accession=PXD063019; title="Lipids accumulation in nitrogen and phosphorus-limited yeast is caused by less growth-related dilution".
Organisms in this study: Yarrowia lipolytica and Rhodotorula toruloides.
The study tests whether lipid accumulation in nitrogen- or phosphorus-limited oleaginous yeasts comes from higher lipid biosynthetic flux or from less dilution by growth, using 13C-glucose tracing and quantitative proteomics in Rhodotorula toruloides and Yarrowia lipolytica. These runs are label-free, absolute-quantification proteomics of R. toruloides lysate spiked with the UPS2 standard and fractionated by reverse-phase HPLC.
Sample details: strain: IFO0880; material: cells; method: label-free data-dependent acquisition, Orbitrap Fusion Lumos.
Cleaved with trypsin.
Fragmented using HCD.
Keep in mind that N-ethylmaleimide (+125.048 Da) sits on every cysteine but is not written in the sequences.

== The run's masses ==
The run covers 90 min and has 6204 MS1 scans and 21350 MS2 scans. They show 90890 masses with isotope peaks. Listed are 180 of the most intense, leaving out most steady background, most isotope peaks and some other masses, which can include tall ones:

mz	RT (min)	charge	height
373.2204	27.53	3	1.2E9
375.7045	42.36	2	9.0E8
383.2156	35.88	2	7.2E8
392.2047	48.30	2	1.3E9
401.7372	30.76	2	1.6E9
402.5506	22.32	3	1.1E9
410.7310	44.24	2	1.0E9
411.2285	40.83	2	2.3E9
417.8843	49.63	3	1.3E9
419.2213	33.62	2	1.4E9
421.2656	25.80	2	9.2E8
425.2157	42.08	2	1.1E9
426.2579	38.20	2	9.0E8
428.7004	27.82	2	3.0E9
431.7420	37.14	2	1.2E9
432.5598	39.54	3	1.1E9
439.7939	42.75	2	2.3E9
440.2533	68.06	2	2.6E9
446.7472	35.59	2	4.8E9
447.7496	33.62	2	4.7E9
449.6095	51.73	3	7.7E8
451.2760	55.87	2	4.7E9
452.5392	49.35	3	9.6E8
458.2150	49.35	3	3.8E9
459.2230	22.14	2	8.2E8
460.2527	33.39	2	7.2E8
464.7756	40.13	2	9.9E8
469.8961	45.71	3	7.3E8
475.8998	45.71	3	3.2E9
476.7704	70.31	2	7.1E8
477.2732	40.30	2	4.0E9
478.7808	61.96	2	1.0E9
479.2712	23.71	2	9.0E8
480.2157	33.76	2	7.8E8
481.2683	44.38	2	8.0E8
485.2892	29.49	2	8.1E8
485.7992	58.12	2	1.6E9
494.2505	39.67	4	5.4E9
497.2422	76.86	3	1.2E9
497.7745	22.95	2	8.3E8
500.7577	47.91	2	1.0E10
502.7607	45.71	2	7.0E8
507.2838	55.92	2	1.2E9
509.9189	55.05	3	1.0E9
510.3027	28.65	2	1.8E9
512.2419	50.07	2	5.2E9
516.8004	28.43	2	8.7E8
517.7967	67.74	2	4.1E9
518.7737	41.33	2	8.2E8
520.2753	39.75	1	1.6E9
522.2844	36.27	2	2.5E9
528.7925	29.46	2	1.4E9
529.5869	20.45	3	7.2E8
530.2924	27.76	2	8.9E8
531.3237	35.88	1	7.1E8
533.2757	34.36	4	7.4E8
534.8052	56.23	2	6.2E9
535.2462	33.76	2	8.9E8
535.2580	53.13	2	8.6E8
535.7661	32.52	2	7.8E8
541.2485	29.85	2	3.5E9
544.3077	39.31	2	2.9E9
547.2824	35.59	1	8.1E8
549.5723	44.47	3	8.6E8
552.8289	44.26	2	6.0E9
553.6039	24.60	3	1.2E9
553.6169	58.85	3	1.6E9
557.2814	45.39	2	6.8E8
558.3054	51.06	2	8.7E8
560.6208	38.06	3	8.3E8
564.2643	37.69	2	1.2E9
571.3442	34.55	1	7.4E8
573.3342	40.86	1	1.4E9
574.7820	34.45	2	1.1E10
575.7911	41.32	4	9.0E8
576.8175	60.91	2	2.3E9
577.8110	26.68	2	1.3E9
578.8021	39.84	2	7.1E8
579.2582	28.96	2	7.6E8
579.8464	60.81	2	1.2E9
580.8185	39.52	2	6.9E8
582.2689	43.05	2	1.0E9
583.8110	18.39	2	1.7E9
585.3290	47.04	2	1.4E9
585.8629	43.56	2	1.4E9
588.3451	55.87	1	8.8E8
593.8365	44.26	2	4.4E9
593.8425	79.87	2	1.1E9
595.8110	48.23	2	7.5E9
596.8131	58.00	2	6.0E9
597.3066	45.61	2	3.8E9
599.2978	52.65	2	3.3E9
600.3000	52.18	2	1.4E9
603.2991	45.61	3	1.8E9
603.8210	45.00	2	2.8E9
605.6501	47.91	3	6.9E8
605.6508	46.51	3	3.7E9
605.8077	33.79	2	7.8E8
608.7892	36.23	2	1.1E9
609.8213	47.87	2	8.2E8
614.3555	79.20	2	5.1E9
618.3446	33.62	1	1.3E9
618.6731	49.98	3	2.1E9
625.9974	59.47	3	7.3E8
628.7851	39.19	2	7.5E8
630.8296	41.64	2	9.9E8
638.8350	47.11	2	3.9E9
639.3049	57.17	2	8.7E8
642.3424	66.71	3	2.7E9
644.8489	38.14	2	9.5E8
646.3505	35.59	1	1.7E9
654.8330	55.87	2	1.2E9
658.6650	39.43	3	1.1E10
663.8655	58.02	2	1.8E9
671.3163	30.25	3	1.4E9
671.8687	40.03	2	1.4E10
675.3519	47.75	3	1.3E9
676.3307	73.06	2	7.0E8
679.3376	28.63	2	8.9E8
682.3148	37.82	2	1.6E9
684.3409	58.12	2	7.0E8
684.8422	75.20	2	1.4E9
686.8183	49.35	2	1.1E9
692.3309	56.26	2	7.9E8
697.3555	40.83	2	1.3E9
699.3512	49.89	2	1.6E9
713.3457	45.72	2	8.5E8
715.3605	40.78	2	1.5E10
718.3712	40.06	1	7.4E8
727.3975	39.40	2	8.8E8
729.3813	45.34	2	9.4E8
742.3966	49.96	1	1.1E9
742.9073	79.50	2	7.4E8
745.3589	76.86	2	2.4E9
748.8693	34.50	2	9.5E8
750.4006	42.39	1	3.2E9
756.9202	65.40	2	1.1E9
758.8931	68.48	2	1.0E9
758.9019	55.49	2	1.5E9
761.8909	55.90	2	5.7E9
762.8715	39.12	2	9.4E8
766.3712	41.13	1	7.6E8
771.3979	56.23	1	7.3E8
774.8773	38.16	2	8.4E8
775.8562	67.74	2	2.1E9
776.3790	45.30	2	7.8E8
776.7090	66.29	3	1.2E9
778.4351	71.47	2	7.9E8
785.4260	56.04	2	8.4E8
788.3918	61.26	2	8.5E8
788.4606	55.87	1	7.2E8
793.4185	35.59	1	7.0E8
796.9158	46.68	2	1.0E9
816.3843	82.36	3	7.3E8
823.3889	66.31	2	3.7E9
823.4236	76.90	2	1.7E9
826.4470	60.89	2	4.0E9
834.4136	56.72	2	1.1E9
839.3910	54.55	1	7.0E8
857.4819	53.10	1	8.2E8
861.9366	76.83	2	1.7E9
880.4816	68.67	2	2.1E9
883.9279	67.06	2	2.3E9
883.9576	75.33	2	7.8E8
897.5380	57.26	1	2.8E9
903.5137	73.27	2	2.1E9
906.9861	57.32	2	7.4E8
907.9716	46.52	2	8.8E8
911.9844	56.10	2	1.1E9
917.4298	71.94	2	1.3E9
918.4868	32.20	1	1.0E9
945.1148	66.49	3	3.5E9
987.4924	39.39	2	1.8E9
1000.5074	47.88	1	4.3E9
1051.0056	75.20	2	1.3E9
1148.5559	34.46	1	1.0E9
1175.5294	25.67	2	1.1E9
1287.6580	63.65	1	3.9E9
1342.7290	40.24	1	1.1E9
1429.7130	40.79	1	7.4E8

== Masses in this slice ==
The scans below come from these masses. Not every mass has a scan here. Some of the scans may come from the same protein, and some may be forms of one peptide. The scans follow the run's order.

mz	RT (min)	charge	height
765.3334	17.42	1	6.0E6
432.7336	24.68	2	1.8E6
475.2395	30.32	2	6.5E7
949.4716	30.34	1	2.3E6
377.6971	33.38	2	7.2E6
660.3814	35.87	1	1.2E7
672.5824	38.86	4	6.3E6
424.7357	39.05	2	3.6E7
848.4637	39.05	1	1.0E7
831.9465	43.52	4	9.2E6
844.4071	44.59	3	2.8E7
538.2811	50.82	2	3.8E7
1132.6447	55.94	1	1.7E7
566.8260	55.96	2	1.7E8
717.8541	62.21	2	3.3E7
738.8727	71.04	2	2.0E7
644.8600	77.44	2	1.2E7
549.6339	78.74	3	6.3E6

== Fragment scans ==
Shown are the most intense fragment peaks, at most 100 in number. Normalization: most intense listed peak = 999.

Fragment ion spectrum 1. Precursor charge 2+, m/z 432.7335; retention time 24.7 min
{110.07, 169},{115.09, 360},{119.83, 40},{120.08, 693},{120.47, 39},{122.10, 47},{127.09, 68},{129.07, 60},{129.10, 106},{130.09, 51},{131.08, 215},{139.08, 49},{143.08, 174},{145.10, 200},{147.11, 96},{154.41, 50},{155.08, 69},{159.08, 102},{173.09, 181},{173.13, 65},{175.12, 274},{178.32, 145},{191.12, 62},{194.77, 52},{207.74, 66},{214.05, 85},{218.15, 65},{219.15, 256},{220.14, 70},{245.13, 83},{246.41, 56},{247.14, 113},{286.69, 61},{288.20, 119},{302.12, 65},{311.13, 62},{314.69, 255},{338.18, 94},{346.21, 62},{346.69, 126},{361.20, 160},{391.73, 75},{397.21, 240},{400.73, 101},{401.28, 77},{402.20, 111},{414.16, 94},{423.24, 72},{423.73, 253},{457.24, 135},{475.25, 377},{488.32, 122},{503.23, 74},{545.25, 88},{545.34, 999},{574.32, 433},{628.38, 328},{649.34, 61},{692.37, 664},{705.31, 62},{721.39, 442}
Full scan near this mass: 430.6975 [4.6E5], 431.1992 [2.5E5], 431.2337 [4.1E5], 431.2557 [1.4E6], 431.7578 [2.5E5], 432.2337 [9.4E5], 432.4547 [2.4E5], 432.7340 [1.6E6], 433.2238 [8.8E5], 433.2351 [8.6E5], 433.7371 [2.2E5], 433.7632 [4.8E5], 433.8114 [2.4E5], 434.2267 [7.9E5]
Peak identities:
a(2)+: 145.10
b(2)-H2O+: 155.08
b(2)+: 173.09
y(1)+: 175.12
y(2)+: 288.20
b(3)-H2O+: 302.12
y(6)-CH4SO++: 314.69
y(6)-NH3++: 338.18
y(6)++: 346.69
y(7)++: 397.21
y(3)+: 401.28
p-H2O++: 423.73
y(4)+: 488.32
y(5)+: 545.34
y(6)-CH4SO+: 628.38
y(6)+: 692.37
Leading candidate: ATM(ox)GSIIR
P(correct): 0.99
From: isopentenyl-diphosphate Delta-isomerase (AAT19DRAFT_16203, A0A2T0A644)
Likely interfering peptide: AAFVEQAK (2+, m/z 432.23): b(2)+ 143.08, y(1)+ 147.11, y(2)+ 218.15, y(3)+ 346.21, y(4)+ 475.25, y(5)+ 574.32, y(6)+ 721.39

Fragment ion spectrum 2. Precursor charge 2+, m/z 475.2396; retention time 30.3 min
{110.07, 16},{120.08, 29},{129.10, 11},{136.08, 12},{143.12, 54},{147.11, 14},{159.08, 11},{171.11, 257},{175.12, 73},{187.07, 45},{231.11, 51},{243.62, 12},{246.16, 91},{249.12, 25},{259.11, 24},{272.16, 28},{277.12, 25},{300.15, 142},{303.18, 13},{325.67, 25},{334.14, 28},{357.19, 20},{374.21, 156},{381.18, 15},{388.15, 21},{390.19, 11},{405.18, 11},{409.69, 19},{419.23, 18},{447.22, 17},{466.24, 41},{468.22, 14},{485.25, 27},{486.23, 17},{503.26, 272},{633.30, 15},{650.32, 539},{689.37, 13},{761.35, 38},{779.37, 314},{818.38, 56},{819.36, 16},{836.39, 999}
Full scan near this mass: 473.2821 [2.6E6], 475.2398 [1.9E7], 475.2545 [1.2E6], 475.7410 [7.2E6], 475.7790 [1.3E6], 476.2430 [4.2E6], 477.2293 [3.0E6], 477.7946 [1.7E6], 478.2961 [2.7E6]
Peak identities:
imm(F): 120.08
a(2)+: 143.12
int(GE-CO): 159.08
b(2)+: 171.11
y(1)+: 175.12
int(GE): 187.07
y(4)-NH3++: 243.62
y(2)+: 246.16
int(EF-CO): 249.12
int(EF-H2O): 259.11
a(3)+: 272.16
int(EF): 277.12
b(3)+: 300.15
y(5)++: 325.67
int(GEF): 334.14
y(3)-NH3+: 357.19
y(3)+: 374.21
y(6)-H2O++: 381.18
y(6)++: 390.19
int(FEQ): 405.18
y(7)-H2O++: 409.69
a(4)+: 419.23
b(4)+: 447.22
p-H2O++: 466.24
y(4)-H2O+: 485.25
y(4)-NH3+: 486.23
y(4)+: 503.26
y(5)-NH3+: 633.30
y(5)+: 650.32
y(6)-H2O+: 761.35
y(6)+: 779.37
y(7)-H2O+: 818.38
y(7)-NH3+: 819.36
y(7)+: 836.39
Leading candidate: LGEFEQAR
P(correct): 0.99
From: Uncharacterized protein (FGENESH: predicted gene_2.603, A0A0K3C9M2)

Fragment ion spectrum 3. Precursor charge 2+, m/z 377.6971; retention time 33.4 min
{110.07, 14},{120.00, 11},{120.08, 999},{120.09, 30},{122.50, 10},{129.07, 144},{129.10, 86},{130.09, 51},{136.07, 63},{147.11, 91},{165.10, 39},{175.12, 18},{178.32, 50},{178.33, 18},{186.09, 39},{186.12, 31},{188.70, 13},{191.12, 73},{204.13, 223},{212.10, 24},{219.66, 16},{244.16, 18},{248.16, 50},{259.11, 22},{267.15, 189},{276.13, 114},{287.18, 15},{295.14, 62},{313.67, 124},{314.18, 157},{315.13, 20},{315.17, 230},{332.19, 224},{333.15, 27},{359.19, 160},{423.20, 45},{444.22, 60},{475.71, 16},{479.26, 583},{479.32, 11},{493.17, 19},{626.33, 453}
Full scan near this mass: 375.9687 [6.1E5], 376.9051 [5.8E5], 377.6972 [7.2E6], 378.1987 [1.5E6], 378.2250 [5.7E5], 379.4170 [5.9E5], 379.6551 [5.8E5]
Peak identities:
imm(F): 120.08
b(2)+: 129.07
y(1)-H2O+: 129.10
y(1)-NH3+: 130.09
y(1)+: 147.11
int(QG): 186.09
y(2)-H2O+: 186.12
y(2)+: 204.13
int(FF-CO): 267.15
b(3)+: 276.13
int(FF): 295.14
y(5)++: 313.67
y(3)-H2O+: 314.18
y(3)-NH3+: 315.17
y(3)+: 332.19
int(FQG): 333.15
b(4)+: 423.20
y(4)+: 479.26
y(5)+: 626.33
Leading candidate: GAFFQGK
P(correct): 0.99
From: U3 small nucleolar RNA-associated protein 25 (FGENESH: predicted gene_5.538, A0A0K3CEY5)

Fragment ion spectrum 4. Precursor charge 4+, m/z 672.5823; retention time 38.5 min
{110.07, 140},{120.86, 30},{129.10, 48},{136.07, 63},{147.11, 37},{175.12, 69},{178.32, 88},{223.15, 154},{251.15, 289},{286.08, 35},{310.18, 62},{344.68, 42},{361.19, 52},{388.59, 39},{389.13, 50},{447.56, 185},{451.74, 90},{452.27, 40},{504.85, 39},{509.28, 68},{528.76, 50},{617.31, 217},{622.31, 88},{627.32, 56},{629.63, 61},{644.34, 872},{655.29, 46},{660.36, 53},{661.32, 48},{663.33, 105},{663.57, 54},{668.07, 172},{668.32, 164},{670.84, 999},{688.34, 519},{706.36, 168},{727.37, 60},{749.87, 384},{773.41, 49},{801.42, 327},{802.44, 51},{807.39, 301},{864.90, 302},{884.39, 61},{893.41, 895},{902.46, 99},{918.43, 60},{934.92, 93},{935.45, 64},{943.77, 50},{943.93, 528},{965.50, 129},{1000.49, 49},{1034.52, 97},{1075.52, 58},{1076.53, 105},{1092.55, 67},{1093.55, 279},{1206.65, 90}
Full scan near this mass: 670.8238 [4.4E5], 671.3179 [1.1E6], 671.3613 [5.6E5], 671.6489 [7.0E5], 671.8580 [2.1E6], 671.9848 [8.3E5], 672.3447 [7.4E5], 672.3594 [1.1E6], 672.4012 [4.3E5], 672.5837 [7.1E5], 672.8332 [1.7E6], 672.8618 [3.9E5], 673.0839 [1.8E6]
Peak identities:
y(1)+: 175.12
b(7)++: 344.68
int(TGDD): 389.13
y(13)+++: 447.56
b(9)++: 451.74
b(11)-H2O++: 528.76
b(6)+: 617.31
y(12)++: 622.31
y(19)+++: 629.63
p-H2O++++: 668.07
p-NH3++++: 668.32
y(13)++: 670.84
b(7)+: 688.34
y(14)++: 706.36
y(7)+: 727.37
y(15)++: 749.87
b(8)+: 801.42
y(16)++: 807.39
y(17)++: 864.90
y(18)-H2O++: 884.39
y(18)++: 893.41
b(9)+: 902.46
y(19)-H2O++: 934.92
y(19)++: 943.93
Leading candidate: RANFGAALTGDDSAPSTATRPPPSSSR
P(correct): 0.90
From: RING-type E3 ubiquitin transferase (FGENESH: predicted gene_4.125, A0A0K3CC63)

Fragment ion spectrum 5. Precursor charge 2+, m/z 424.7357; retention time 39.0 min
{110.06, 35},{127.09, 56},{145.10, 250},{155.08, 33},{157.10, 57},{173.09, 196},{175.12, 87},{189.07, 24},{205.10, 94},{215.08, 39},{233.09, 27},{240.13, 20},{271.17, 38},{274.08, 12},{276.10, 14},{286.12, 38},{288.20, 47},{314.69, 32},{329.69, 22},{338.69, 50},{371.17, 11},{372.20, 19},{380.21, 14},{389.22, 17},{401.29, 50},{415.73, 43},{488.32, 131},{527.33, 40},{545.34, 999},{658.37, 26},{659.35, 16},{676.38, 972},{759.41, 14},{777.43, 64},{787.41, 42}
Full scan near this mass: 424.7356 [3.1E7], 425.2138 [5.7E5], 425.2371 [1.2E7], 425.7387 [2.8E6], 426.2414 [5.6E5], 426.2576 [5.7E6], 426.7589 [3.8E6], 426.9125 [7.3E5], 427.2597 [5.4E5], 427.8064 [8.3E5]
Compared with scan 1, this peptide measures about 16.00 Da lighter. The peaks in common include that scan's b(2)+, y(1)+, y(2)+, y(3)+, y(4)+ and y(5)+. Shifted by that mass, divided by the ion's charge: that scan's y(6)+ to 676.38, y(6)++ to 338.69, y(7)++ to 389.22.
Peak identities:
a(2)+: 145.10
b(2)-H2O+: 155.08
b(2)+: 173.09
y(1)+: 175.12
int(MG): 189.07
int(TM-CO): 205.10
int(TM-H2O): 215.08
int(TM): 233.09
y(2)-NH3+: 271.17
int(MGS): 276.10
b(3)-H2O+: 286.12
y(2)+: 288.20
y(6)-H2O++: 329.69
y(6)++: 338.69
y(7)-H2O++: 380.21
y(7)++: 389.22
y(3)+: 401.29
p-H2O++: 415.73
y(4)+: 488.32
y(5)-H2O+: 527.33
y(5)+: 545.34
y(6)-H2O+: 658.37
y(6)-NH3+: 659.35
y(6)+: 676.38
y(7)-H2O+: 759.41
y(7)+: 777.43
Leading candidate: ATMGSIIR
P(correct): 0.99
From: isopentenyl-diphosphate Delta-isomerase (AAT19DRAFT_16203, A0A2T0A644)

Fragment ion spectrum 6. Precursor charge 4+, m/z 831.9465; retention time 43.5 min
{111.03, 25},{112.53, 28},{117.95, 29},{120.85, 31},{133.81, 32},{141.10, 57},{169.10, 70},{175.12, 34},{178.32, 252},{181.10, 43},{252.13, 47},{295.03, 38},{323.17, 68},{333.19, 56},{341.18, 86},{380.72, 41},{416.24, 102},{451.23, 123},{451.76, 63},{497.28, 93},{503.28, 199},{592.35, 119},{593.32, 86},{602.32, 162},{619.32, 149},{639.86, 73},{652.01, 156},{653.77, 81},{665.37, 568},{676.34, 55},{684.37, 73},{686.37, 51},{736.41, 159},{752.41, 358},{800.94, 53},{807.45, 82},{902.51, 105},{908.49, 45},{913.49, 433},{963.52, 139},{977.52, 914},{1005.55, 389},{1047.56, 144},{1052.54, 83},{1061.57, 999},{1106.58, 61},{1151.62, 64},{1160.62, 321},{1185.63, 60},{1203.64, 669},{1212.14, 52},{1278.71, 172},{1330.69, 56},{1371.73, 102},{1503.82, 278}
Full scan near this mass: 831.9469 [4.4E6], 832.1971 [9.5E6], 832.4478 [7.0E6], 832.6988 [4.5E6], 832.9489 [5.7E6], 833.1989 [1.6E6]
Peak identities:
int(PA-CO): 141.10
int(PA): 169.10
y(1)+: 175.12
int(PQP): 323.17
y(7)++: 333.19
int(PTAA): 341.18
b(8)++: 380.72
b(9)++: 416.24
int(QPPQ): 451.23
b(10)++: 451.76
y(5)+: 497.28
y(11)++: 503.28
b(6)+: 592.35
y(13)-H2O++: 593.32
y(13)++: 602.32
int(PPQQPA): 619.32
b(14)++: 639.86
b(20)+++: 652.01
y(7)+: 665.37
int(PQPPQQ): 676.34
b(21)+++: 684.37
y(15)++: 686.37
y(8)+: 736.41
b(16)++: 752.41
b(17)++: 800.94
y(9)+: 807.45
b(10)+: 902.51
y(10)+: 908.49
b(19)++: 913.49
b(20)++: 977.52
y(11)+: 1005.55
b(22)++: 1061.57
y(12)+: 1106.58
b(24)-H2O++: 1151.62
b(24)++: 1160.62
y(13)-H2O+: 1185.63
y(13)+: 1203.64
y(25)++: 1212.14
b(14)+: 1278.71
b(28)++: 1330.69
y(15)+: 1371.73
b(16)+: 1503.82
Leading candidate: RPAAPVPAAAPAAHPQPPQQPAPTPTAAPAPAPGR
P(correct): 0.98
From: BY PROTMAP: gi|472581057|gb|EMS18812.1| ubiquitin-protein ligase Sel1/Ubx2 [Rhodosporidium toruloides NP11] gi|647403173|emb|CDR49331.1| RHTO0S25e01464g1_1 [Rhodosporidium toruloides] (FGENESH: predicted gene_9.370, A0A0K3CJR6)

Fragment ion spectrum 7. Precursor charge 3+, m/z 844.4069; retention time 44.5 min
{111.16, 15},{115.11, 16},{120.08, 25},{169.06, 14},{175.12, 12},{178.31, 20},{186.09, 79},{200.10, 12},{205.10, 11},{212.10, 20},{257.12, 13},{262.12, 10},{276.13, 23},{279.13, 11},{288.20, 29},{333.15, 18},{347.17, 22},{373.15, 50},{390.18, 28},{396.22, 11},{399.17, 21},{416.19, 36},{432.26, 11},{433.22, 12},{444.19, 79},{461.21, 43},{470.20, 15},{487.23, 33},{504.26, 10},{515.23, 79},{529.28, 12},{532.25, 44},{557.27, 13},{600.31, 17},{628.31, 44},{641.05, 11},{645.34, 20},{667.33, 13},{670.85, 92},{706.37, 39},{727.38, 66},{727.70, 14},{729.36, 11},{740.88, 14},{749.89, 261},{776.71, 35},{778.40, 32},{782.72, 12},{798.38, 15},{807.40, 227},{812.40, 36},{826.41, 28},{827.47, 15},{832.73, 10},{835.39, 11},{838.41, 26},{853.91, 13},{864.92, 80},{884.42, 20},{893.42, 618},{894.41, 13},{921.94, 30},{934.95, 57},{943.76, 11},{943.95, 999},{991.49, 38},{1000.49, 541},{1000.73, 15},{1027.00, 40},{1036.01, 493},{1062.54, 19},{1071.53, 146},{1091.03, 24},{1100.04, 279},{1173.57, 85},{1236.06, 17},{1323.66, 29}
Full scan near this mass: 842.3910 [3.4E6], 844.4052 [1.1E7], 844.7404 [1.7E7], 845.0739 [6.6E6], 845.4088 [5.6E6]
Against scan 4, the neutral mass is about 156.10 Da lighter. The peaks in common include that scan's y(7)+, y(13)++, y(14)++, y(15)++, y(16)++, y(17)++, y(18)++ and y(19)++. Moved by the same mass: that scan's b(6)+ to 461.21 (b(5)+ here), b(8)+ to 645.34 (b(7)+ here).
Peak identities:
imm(F): 120.08
b(2)-NH3+: 169.06
y(1)+: 175.12
b(2)+: 186.09
int(GAA): 200.10
int(FG): 205.10
int(NF): 262.12
int(FGA): 276.13
b(3)+: 333.15
int(FGAA): 347.17
b(4)-NH3+: 373.15
b(4)+: 390.18
b(5)-NH3+: 444.19
b(5)+: 461.21
b(6)-NH3+: 515.23
b(6)+: 532.25
b(7)-NH3+: 628.31
b(7)+: 645.34
y(13)++: 670.85
y(14)++: 706.37
y(7)+: 727.38
b(8)-NH3+: 729.36
y(15)-H2O++: 740.88
y(15)++: 749.89
y(24)+++: 782.72
y(16)++: 807.40
p-H2O+++: 838.41
y(17)++: 864.92
y(18)-H2O++: 884.42
y(18)++: 893.42
b(19)-NH3++: 894.41
y(19)-H2O++: 934.95
y(19)++: 943.95
y(20)-H2O++: 991.49
y(20)++: 1000.49
y(21)-H2O++: 1027.00
y(21)++: 1036.01
y(22)++: 1071.53
y(23)-H2O++: 1091.03
y(23)++: 1100.04
y(24)++: 1173.57
y(13)-NH3+: 1323.66
Leading candidate: ANFGAALTGDDSAPSTATRPPPSSSR
P(correct): 0.99
From: RING-type E3 ubiquitin transferase (FGENESH: predicted gene_4.125, A0A0K3CC63)

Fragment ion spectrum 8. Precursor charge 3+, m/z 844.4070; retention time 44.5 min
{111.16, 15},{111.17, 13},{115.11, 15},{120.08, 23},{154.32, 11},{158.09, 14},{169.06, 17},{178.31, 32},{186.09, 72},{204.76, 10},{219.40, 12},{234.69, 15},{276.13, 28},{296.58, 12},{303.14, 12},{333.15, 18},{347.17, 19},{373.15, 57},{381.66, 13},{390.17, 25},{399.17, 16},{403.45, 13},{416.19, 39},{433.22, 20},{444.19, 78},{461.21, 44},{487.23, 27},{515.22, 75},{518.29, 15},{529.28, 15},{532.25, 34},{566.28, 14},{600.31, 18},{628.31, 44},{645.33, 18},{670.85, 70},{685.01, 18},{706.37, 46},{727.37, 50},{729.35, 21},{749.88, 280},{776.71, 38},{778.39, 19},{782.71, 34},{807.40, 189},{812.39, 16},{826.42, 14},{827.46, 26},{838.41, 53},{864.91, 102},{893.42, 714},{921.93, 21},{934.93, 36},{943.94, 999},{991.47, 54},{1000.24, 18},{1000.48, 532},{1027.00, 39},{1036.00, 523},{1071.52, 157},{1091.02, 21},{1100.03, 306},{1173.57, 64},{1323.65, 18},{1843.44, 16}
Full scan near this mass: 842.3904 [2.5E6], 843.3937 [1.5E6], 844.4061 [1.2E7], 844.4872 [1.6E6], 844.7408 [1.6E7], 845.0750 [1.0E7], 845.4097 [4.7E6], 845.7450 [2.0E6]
Same precursor as scan 7 and at about the same time. Shared peaks include scan 7's y(18)++, y(19)++, y(20)++, y(21)++, y(22)++, y(23)++, y(24)++ and y(24)+++.
Peak identities:
imm(F): 120.08
a(2)+: 158.09
b(2)-NH3+: 169.06
b(2)+: 186.09
int(FGA): 276.13
b(3)+: 333.15
b(4)-NH3+: 373.15
b(4)+: 390.17
a(5)+: 433.22
b(5)-NH3+: 444.19
b(5)+: 461.21
b(6)-NH3+: 515.22
b(6)+: 532.25
b(7)-NH3+: 628.31
b(7)+: 645.33
y(13)++: 670.85
y(14)++: 706.37
y(7)+: 727.37
b(8)-NH3+: 729.35
y(15)++: 749.88
y(24)+++: 782.71
y(16)++: 807.40
p-H2O+++: 838.41
y(17)++: 864.91
y(18)++: 893.42
y(19)-H2O++: 934.93
y(19)++: 943.94
y(20)++: 1000.48
y(21)-H2O++: 1027.00
y(21)++: 1036.00
y(22)++: 1071.52
y(23)-H2O++: 1091.02
y(23)++: 1100.03
y(24)++: 1173.57
y(13)-NH3+: 1323.65
Leading candidate: ANFGAALTGDDSAPSTATRPPPSSSR
P(correct): 0.99
From: RING-type E3 ubiquitin transferase (FGENESH: predicted gene_4.125, A0A0K3CC63)

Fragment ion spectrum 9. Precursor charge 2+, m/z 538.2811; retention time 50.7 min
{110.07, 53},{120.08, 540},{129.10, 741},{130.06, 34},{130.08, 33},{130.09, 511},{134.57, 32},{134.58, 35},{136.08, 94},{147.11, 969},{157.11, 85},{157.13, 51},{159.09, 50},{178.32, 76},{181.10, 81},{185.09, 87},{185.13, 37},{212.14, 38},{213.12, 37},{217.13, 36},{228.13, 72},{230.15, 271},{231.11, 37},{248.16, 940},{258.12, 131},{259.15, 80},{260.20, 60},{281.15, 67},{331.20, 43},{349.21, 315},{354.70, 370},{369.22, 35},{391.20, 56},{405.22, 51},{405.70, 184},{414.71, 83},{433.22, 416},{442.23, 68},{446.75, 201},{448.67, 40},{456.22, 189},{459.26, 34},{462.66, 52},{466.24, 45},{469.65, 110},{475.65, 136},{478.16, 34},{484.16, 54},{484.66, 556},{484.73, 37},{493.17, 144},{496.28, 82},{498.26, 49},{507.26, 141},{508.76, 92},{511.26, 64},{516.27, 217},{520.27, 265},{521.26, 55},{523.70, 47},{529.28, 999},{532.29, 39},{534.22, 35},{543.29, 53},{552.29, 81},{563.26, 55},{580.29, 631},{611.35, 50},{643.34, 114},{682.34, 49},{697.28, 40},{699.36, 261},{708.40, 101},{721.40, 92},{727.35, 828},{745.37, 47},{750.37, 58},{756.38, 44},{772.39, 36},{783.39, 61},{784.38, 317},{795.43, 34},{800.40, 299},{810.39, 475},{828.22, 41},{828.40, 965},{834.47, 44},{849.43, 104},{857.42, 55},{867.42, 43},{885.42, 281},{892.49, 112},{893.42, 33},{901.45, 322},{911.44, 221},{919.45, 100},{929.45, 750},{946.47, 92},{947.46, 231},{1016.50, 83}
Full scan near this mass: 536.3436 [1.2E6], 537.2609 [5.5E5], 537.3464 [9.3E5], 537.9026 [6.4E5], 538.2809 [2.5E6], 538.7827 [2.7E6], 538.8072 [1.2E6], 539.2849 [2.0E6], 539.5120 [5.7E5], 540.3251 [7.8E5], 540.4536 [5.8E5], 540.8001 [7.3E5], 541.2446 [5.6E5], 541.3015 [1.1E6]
Peak identities:
imm(F): 120.08
y(1)-H2O+: 129.10
y(1)-NH3+: 130.09
y(1)+: 147.11
y(2)-H2O+: 230.15
y(2)+: 248.16
y(3)-H2O+: 331.20
y(3)+: 349.21
a(3)+: 405.22
b(6)-H2O++: 405.70
b(6)++: 414.71
b(3)+: 433.22
b(7)-H2O++: 456.22
y(4)+: 496.28
p-H2O++: 529.28
a(4)+: 552.29
b(4)-NH3+: 563.26
b(4)+: 580.29
y(5)+: 643.34
a(5)+: 699.36
b(5)+: 727.35
y(6)+: 772.39
a(6)+: 800.40
b(6)-H2O+: 810.39
b(6)+: 828.40
a(7)+: 901.45
b(7)-H2O+: 911.44
y(7)+: 919.45
b(7)+: 929.45
Leading candidate: RFEFFTTK
P(correct): 0.99
From: U3 small nucleolar RNA-associated protein 25 (FGENESH: predicted gene_5.538, A0A0K3CEY5)

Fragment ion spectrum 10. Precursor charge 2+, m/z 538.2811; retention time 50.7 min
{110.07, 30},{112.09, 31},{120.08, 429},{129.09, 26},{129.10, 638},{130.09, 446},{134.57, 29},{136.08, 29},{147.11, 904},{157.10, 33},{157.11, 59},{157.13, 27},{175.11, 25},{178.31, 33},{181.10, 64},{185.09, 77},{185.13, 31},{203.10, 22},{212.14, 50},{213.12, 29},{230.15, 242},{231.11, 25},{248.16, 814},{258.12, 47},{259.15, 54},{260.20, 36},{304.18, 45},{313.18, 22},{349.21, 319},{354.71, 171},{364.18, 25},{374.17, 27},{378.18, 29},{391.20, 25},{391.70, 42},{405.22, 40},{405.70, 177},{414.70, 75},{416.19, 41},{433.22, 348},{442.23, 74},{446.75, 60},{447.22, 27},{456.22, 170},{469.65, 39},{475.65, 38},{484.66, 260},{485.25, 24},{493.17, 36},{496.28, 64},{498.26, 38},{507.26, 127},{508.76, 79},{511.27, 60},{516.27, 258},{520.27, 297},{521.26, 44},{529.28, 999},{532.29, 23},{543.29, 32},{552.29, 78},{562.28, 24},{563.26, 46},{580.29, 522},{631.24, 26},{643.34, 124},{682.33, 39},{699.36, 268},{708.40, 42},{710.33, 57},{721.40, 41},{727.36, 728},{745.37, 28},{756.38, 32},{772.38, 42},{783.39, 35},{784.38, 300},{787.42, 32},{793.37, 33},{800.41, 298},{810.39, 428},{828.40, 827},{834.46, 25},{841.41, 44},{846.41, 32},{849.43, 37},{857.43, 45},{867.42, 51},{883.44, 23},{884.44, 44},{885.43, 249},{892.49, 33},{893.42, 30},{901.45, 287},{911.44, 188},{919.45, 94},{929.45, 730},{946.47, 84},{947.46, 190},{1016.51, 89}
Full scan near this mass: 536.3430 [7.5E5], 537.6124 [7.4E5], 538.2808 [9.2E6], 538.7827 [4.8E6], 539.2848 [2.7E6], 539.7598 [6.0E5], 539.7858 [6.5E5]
The same precursor as scan 9 and at about the same time. Shared peaks include scan 9's b(7)+, y(1)+, y(2)+, y(3)+, y(4)+, y(5)+, y(6)+ and y(7)+.
Peak identities:
imm(R-NH3): 112.09
imm(F): 120.08
y(1)-H2O+: 129.10
y(1)-NH3+: 130.09
y(1)+: 147.11
int(TT-CO): 175.11
int(TT-H2O): 185.09
int(TT): 203.10
y(2)-H2O+: 230.15
y(2)+: 248.16
b(2)+: 304.18
y(3)+: 349.21
b(5)++: 364.18
y(6)-NH3++: 378.18
a(3)+: 405.22
b(6)-H2O++: 405.70
b(6)++: 414.70
b(3)-NH3+: 416.19
b(3)+: 433.22
b(7)-H2O++: 456.22
y(4)+: 496.28
p-H2O++: 529.28
a(4)+: 552.29
b(4)-H2O+: 562.28
b(4)-NH3+: 563.26
b(4)+: 580.29
y(5)+: 643.34
a(5)+: 699.36
b(5)-NH3+: 710.33
b(5)+: 727.36
y(6)+: 772.38
a(6)+: 800.41
b(6)-H2O+: 810.39
b(6)+: 828.40
a(7)+: 901.45
b(7)-H2O+: 911.44
y(7)+: 919.45
b(7)+: 929.45
Leading candidate: RFEFFTTK
P(correct): 0.99
From: U3 small nucleolar RNA-associated protein 25 (FGENESH: predicted gene_5.538, A0A0K3CEY5)

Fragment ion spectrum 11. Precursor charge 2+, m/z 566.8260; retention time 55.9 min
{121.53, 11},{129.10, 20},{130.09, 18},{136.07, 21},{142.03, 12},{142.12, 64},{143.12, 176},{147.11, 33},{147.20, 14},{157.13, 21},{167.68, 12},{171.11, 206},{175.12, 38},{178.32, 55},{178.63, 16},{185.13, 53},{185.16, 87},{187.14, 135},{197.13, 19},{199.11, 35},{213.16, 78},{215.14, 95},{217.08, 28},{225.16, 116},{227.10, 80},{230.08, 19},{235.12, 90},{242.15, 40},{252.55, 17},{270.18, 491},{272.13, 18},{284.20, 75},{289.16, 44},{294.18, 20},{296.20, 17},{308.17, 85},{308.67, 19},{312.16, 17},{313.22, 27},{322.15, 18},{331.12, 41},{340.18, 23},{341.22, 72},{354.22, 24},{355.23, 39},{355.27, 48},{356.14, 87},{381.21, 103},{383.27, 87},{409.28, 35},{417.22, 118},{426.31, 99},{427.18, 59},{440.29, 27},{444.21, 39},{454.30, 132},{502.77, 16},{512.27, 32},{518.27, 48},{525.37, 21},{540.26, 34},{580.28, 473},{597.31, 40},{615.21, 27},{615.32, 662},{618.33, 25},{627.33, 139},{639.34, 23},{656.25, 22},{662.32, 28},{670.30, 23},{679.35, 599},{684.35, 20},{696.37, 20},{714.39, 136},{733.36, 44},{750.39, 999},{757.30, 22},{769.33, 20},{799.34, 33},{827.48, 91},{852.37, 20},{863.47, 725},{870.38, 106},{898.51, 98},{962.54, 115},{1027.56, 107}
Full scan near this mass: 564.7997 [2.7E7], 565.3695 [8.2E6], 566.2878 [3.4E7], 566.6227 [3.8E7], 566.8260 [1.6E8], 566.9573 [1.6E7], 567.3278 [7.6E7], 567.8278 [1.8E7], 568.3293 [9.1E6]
Peak identities:
imm(Y): 136.07
a(2)+: 143.12
int(LA-CO): 157.13
b(2)+: 171.11
y(1)+: 175.12
int(LA): 185.13
int(LV-CO): 185.16
int(LV): 213.16
b(3)+: 270.18
y(2)-NH3+: 272.13
int(VLA): 284.20
y(2)+: 289.16
y(5)++: 340.18
a(4)+: 355.27
b(4)+: 383.27
y(3)+: 417.22
a(5)+: 426.31
b(5)+: 454.30
y(4)+: 580.28
y(5)-NH3+: 662.32
y(5)+: 679.35
y(6)-NH3+: 733.36
y(6)+: 750.39
y(7)+: 863.47
y(8)+: 962.54
Leading candidate: GLVLAVYQNR
P(correct): 0.99
From: FGENESH: predicted gene_1.392 protein (FGENESH: predicted gene_1.392, A0A0K3CBL4)
Likely interfering peptide: ITDNPEEALVPHSFK (3+, m/z 566.29): y(1)+ 147.11, b(2)+ 215.14, y(2)+ 294.18, y(3)+ 381.21, b(4)+ 444.21, y(4)+ 518.27, y(5)+ 615.32, b(6)+ 670.30, y(6)+ 714.39, b(7)+ 799.34, y(7)+ 827.48, b(8)+ 870.38, y(8)+ 898.51, y(9)+ 1027.56

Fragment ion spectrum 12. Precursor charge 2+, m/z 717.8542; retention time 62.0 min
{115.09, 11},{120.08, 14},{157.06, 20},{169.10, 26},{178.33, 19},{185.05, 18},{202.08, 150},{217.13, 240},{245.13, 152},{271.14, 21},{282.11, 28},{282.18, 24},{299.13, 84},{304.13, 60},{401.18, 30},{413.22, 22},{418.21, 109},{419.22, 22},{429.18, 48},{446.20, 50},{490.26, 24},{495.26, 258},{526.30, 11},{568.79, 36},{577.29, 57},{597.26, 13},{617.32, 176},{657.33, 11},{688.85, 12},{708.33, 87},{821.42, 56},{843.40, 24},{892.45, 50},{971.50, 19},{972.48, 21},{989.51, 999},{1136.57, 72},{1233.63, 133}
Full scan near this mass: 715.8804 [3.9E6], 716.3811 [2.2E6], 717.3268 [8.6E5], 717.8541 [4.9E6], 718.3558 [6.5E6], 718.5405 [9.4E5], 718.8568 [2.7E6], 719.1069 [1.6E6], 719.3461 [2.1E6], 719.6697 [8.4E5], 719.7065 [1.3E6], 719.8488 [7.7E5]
Peak identities:
imm(F): 120.08
int(PA): 169.10
b(2)-NH3+: 185.05
b(2)+: 202.08
int(PF-CO): 217.13
int(PF): 245.13
a(3)+: 271.14
b(3)-NH3+: 282.11
int(PAL): 282.18
b(3)+: 299.13
int(PFPA): 413.22
a(4)+: 418.21
y(4)+: 419.22
b(4)-NH3+: 429.18
b(4)+: 446.20
y(5)+: 490.26
y(10)++: 495.26
int(PFPAL): 526.30
y(11)++: 568.79
y(6)+: 577.29
b(6)-NH3+: 597.26
y(12)++: 617.32
y(7)+: 708.33
y(8)+: 821.42
y(9)+: 892.45
y(10)-H2O+: 971.50
y(10)-NH3+: 972.48
y(10)+: 989.51
y(11)+: 1136.57
y(12)+: 1233.63
Leading candidate: SNPFPALMSASNAK
P(correct): 0.99
From: RING-type E3 ubiquitin transferase (FGENESH: predicted gene_4.125, A0A0K3CC63)

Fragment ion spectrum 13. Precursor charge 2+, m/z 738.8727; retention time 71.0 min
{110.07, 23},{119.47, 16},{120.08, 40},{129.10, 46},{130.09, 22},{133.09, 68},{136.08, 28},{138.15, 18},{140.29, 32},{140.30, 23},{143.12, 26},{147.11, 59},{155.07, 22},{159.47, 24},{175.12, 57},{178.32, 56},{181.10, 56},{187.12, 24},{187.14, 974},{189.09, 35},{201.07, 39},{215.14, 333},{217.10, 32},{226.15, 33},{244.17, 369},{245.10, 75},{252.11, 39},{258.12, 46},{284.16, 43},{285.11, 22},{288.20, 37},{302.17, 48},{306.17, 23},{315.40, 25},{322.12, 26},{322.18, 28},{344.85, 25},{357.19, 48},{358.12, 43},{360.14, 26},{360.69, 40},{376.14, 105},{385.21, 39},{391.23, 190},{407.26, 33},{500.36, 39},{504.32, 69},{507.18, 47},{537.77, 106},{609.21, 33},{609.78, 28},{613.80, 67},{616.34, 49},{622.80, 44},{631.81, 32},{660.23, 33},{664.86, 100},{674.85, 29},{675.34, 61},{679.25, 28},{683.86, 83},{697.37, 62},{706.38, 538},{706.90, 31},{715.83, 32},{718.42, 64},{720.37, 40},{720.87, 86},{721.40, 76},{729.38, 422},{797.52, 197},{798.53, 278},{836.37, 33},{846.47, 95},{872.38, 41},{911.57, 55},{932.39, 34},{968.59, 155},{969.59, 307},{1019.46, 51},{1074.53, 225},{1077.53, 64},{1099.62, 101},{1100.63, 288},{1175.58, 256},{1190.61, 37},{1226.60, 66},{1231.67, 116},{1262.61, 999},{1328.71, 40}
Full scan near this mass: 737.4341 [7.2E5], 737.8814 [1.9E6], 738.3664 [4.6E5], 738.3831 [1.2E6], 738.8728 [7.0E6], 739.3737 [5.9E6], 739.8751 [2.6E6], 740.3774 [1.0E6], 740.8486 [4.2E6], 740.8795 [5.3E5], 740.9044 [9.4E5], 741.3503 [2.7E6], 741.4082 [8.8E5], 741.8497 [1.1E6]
Peak identities:
imm(F): 120.08
y(1)-H2O+: 129.10
y(1)-NH3+: 130.09
y(1)+: 147.11
a(2)+: 187.14
int(ST): 189.09
b(2)+: 215.14
y(2)-H2O+: 226.15
y(2)+: 244.17
b(3)-H2O+: 284.16
b(3)+: 302.17
b(4)-H2O+: 385.21
y(3)+: 391.23
y(4)+: 504.32
y(8)++: 537.77
y(10)-H2O++: 622.80
y(10)++: 631.81
y(6)+: 718.42
y(7)+: 846.47
y(8)+: 1074.53
y(9)+: 1175.58
y(10)+: 1262.61
Leading candidate: TLSTCQDVLFPK
P(correct): 0.99
From: U3 small nucleolar RNA-associated protein 25 (FGENESH: predicted gene_5.538, A0A0K3CEY5)
Likely interfering peptide: M(ox)PMMGNPTVLVLR (2+, m/z 737.88): y(1)+ 175.12, b(2)+ 245.10, y(2)+ 288.20, b(3)+ 376.14, y(4)+ 500.36, y(7)+ 797.52, y(8)+ 911.57, y(9)+ 968.59, y(10)+ 1099.62

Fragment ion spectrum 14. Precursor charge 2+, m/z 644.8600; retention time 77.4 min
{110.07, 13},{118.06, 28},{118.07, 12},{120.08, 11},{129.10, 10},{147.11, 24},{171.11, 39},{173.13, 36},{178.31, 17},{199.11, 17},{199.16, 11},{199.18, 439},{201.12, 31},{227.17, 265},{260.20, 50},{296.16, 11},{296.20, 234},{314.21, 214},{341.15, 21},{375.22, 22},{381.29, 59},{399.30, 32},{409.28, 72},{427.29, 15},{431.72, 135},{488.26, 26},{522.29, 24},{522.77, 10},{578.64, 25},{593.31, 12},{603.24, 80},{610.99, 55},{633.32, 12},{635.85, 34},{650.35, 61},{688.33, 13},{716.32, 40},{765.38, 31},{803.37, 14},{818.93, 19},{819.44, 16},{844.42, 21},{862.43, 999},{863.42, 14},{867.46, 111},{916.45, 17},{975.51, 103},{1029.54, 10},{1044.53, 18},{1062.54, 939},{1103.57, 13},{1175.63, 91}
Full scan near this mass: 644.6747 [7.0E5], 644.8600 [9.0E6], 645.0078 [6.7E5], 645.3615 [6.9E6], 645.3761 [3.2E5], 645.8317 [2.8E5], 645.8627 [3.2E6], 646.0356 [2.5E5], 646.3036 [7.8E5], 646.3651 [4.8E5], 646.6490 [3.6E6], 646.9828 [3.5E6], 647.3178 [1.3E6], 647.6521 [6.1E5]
Peak identities:
imm(F): 120.08
y(1)-H2O+: 129.10
y(1)+: 147.11
int(LS-CO): 173.13
a(2)+: 199.18
int(LS): 201.12
b(2)+: 227.17
y(2)+: 260.20
b(3)-H2O+: 296.20
b(3)+: 314.21
int(PDQ): 341.15
y(3)+: 375.22
a(4)+: 399.30
b(4)-H2O+: 409.28
b(4)+: 427.29
y(7)++: 431.72
y(8)++: 488.26
y(4)+: 522.29
y(9)-H2O++: 522.77
int(PDQFD): 603.24
y(5)-NH3+: 633.32
p-H2O++: 635.85
y(5)+: 650.35
int(PDQFDL): 716.32
y(6)+: 765.38
y(7)-H2O+: 844.42
y(7)+: 862.43
y(8)+: 975.51
y(9)-H2O+: 1044.53
y(9)+: 1062.54
y(10)+: 1175.63
Leading candidate: ILSLPDQFDLK
P(correct): 0.99
From: FGENESH: predicted gene_1.392 protein (FGENESH: predicted gene_1.392, A0A0K3CBL4)

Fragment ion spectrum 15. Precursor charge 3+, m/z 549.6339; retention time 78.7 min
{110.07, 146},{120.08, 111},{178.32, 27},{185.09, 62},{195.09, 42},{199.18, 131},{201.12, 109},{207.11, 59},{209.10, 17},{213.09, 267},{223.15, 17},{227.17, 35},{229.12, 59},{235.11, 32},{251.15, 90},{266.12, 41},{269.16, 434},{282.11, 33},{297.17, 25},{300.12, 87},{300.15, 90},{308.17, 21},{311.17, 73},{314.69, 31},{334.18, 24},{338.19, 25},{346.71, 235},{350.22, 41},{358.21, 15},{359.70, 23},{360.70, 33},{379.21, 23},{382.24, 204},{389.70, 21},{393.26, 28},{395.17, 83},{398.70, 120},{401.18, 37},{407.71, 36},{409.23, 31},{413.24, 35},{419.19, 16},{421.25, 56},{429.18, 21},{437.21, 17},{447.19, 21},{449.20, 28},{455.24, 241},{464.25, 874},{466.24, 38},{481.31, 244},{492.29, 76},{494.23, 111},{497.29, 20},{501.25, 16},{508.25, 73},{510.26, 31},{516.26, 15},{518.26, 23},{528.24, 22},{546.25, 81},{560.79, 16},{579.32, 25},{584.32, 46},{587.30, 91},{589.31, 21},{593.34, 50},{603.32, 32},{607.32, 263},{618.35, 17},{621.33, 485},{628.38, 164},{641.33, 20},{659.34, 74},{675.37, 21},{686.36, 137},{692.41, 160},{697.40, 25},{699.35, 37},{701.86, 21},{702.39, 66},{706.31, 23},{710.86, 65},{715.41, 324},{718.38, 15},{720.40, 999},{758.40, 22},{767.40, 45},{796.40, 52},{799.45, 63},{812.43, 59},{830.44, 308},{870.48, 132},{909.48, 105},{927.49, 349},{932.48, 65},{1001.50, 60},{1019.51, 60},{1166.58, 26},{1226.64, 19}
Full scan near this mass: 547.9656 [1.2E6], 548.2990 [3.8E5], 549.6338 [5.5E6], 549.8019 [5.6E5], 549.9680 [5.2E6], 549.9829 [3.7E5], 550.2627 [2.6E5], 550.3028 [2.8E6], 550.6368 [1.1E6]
Peak identities:
imm(H): 110.07
imm(F): 120.08
int(PD-CO): 185.09
int(GH): 195.09
a(2)+: 199.18
int(EV-CO): 201.12
int(SF-CO): 207.11
int(HA): 209.10
int(PD): 213.09
b(2)+: 227.17
int(EV): 229.12
int(SF): 235.11
y(2)-H2O+: 251.15
int(GHA): 266.12
y(2)+: 269.16
int(PDS-H2O): 282.11
int(PDS): 300.12
int(AEV): 300.15
int(IGH): 308.17
b(6)++: 311.17
y(5)++: 314.69
int(SFV): 334.18
int(VIH): 350.22
y(6)++: 358.21
b(7)++: 360.70
int(IGHA): 379.21
y(3)+: 382.24
a(4)+: 393.26
int(GHAE): 395.17
b(8)++: 409.23
b(4)+: 421.25
int(HAEV): 437.21
int(PDSF): 447.19
int(DSFV): 449.20
y(8)-H2O++: 455.24
y(8)++: 464.25
y(4)+: 481.31
b(5)+: 492.29
int(FVIH): 497.29
b(10)-H2O++: 501.25
b(10)++: 510.26
int(PDSFV): 546.25
a(6)+: 593.34
b(6)-H2O+: 603.32
b(6)+: 621.33
y(5)+: 628.38
int(PDSFVI): 659.34
a(7)+: 692.41
y(6)-H2O+: 697.40
y(13)-H2O++: 701.86
b(7)-H2O+: 702.39
y(13)++: 710.86
y(6)+: 715.41
b(7)+: 720.40
b(14)++: 758.40
y(14)++: 767.40
b(8)-H2O+: 799.45
y(7)-H2O+: 812.43
y(7)+: 830.44
y(8)-H2O+: 909.48
y(8)+: 927.49
b(9)+: 932.48
b(10)-H2O+: 1001.50
b(10)+: 1019.51
b(11)+: 1166.58
y(11)+: 1226.64
Leading candidate: LIGHAEVPDSFVIHL
P(correct): 0.99
From: FGENESH: predicted gene_1.392 protein (FGENESH: predicted gene_1.392, A0A0K3CBL4)

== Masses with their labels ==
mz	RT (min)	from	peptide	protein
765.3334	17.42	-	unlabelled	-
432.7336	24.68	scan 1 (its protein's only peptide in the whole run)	ATM(ox)GSIIR	isopentenyl-diphosphate Delta-isomerase (A0A2T0A644) (rests on one peptide)
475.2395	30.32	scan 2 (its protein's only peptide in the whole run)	LGEFEQAR	Uncharacterized protein (A0A0K3C9M2) (rests on one peptide)
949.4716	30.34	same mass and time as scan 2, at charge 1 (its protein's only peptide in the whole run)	LGEFEQAR	Uncharacterized protein (A0A0K3C9M2) (rests on one peptide)
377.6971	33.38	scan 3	GAFFQGK	U3 small nucleolar RNA-associated protein 25 (A0A0K3CEY5)
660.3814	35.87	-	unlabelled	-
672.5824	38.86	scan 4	RANFGAALTGDDSAPSTATRPPPSSSR	RING-type E3 ubiquitin transferase (A0A0K3CC63)
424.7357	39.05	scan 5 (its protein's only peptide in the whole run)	ATMGSIIR	isopentenyl-diphosphate Delta-isomerase (A0A2T0A644) (rests on one peptide)
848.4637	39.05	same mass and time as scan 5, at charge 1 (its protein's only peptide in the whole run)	ATMGSIIR	isopentenyl-diphosphate Delta-isomerase (A0A2T0A644) (rests on one peptide)
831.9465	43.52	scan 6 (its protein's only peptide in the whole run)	RPAAPVPAAAPAAHPQPPQQPAPTPTAAPAPAPGR	BY PROTMAP: gi|472581057|gb|EMS18812.1| ubiquitin-protein ligase Sel1/Ubx2 [Rhodosporidium toruloides NP11] gi|647403173|emb|CDR49331.1| RHTO0S25e01464g1_1 [Rhodosporidium toruloides] (A0A0K3CJR6) (rests on one peptide)
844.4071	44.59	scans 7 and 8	ANFGAALTGDDSAPSTATRPPPSSSR	RING-type E3 ubiquitin transferase (A0A0K3CC63)
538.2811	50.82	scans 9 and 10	RFEFFTTK	U3 small nucleolar RNA-associated protein 25 (A0A0K3CEY5)
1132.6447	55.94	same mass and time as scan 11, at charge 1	GLVLAVYQNR	FGENESH: predicted gene_1.392 protein (A0A0K3CBL4)
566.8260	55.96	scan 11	GLVLAVYQNR	FGENESH: predicted gene_1.392 protein (A0A0K3CBL4)
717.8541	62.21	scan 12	SNPFPALMSASNAK	RING-type E3 ubiquitin transferase (A0A0K3CC63)
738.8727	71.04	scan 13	TLSTCQDVLFPK	U3 small nucleolar RNA-associated protein 25 (A0A0K3CEY5)
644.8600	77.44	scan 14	ILSLPDQFDLK	FGENESH: predicted gene_1.392 protein (A0A0K3CBL4)
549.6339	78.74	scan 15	LIGHAEVPDSFVIHL	FGENESH: predicted gene_1.392 protein (A0A0K3CBL4)

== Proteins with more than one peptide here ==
- Scans 3, 9, 10 and 13: 3 peptides of U3 small nucleolar RNA-associated protein 25 (FGENESH: predicted gene_5.538, A0A0K3CEY5). These scans cover residues 206-217, 519-526 and 588-594 of its 719 residues.
- Scans 4, 7, 8 and 12: 3 peptides of RING-type E3 ubiquitin transferase (FGENESH: predicted gene_4.125, A0A0K3CC63). These scans cover residues 4-30 and 645-658 of its 823 residues.
- Scans 11, 14 and 15: 3 peptides of FGENESH: predicted gene_1.392 protein (FGENESH: predicted gene_1.392, A0A0K3CBL4). These scans cover residues 52-62, 147-156 and 237-251 of its 395 residues.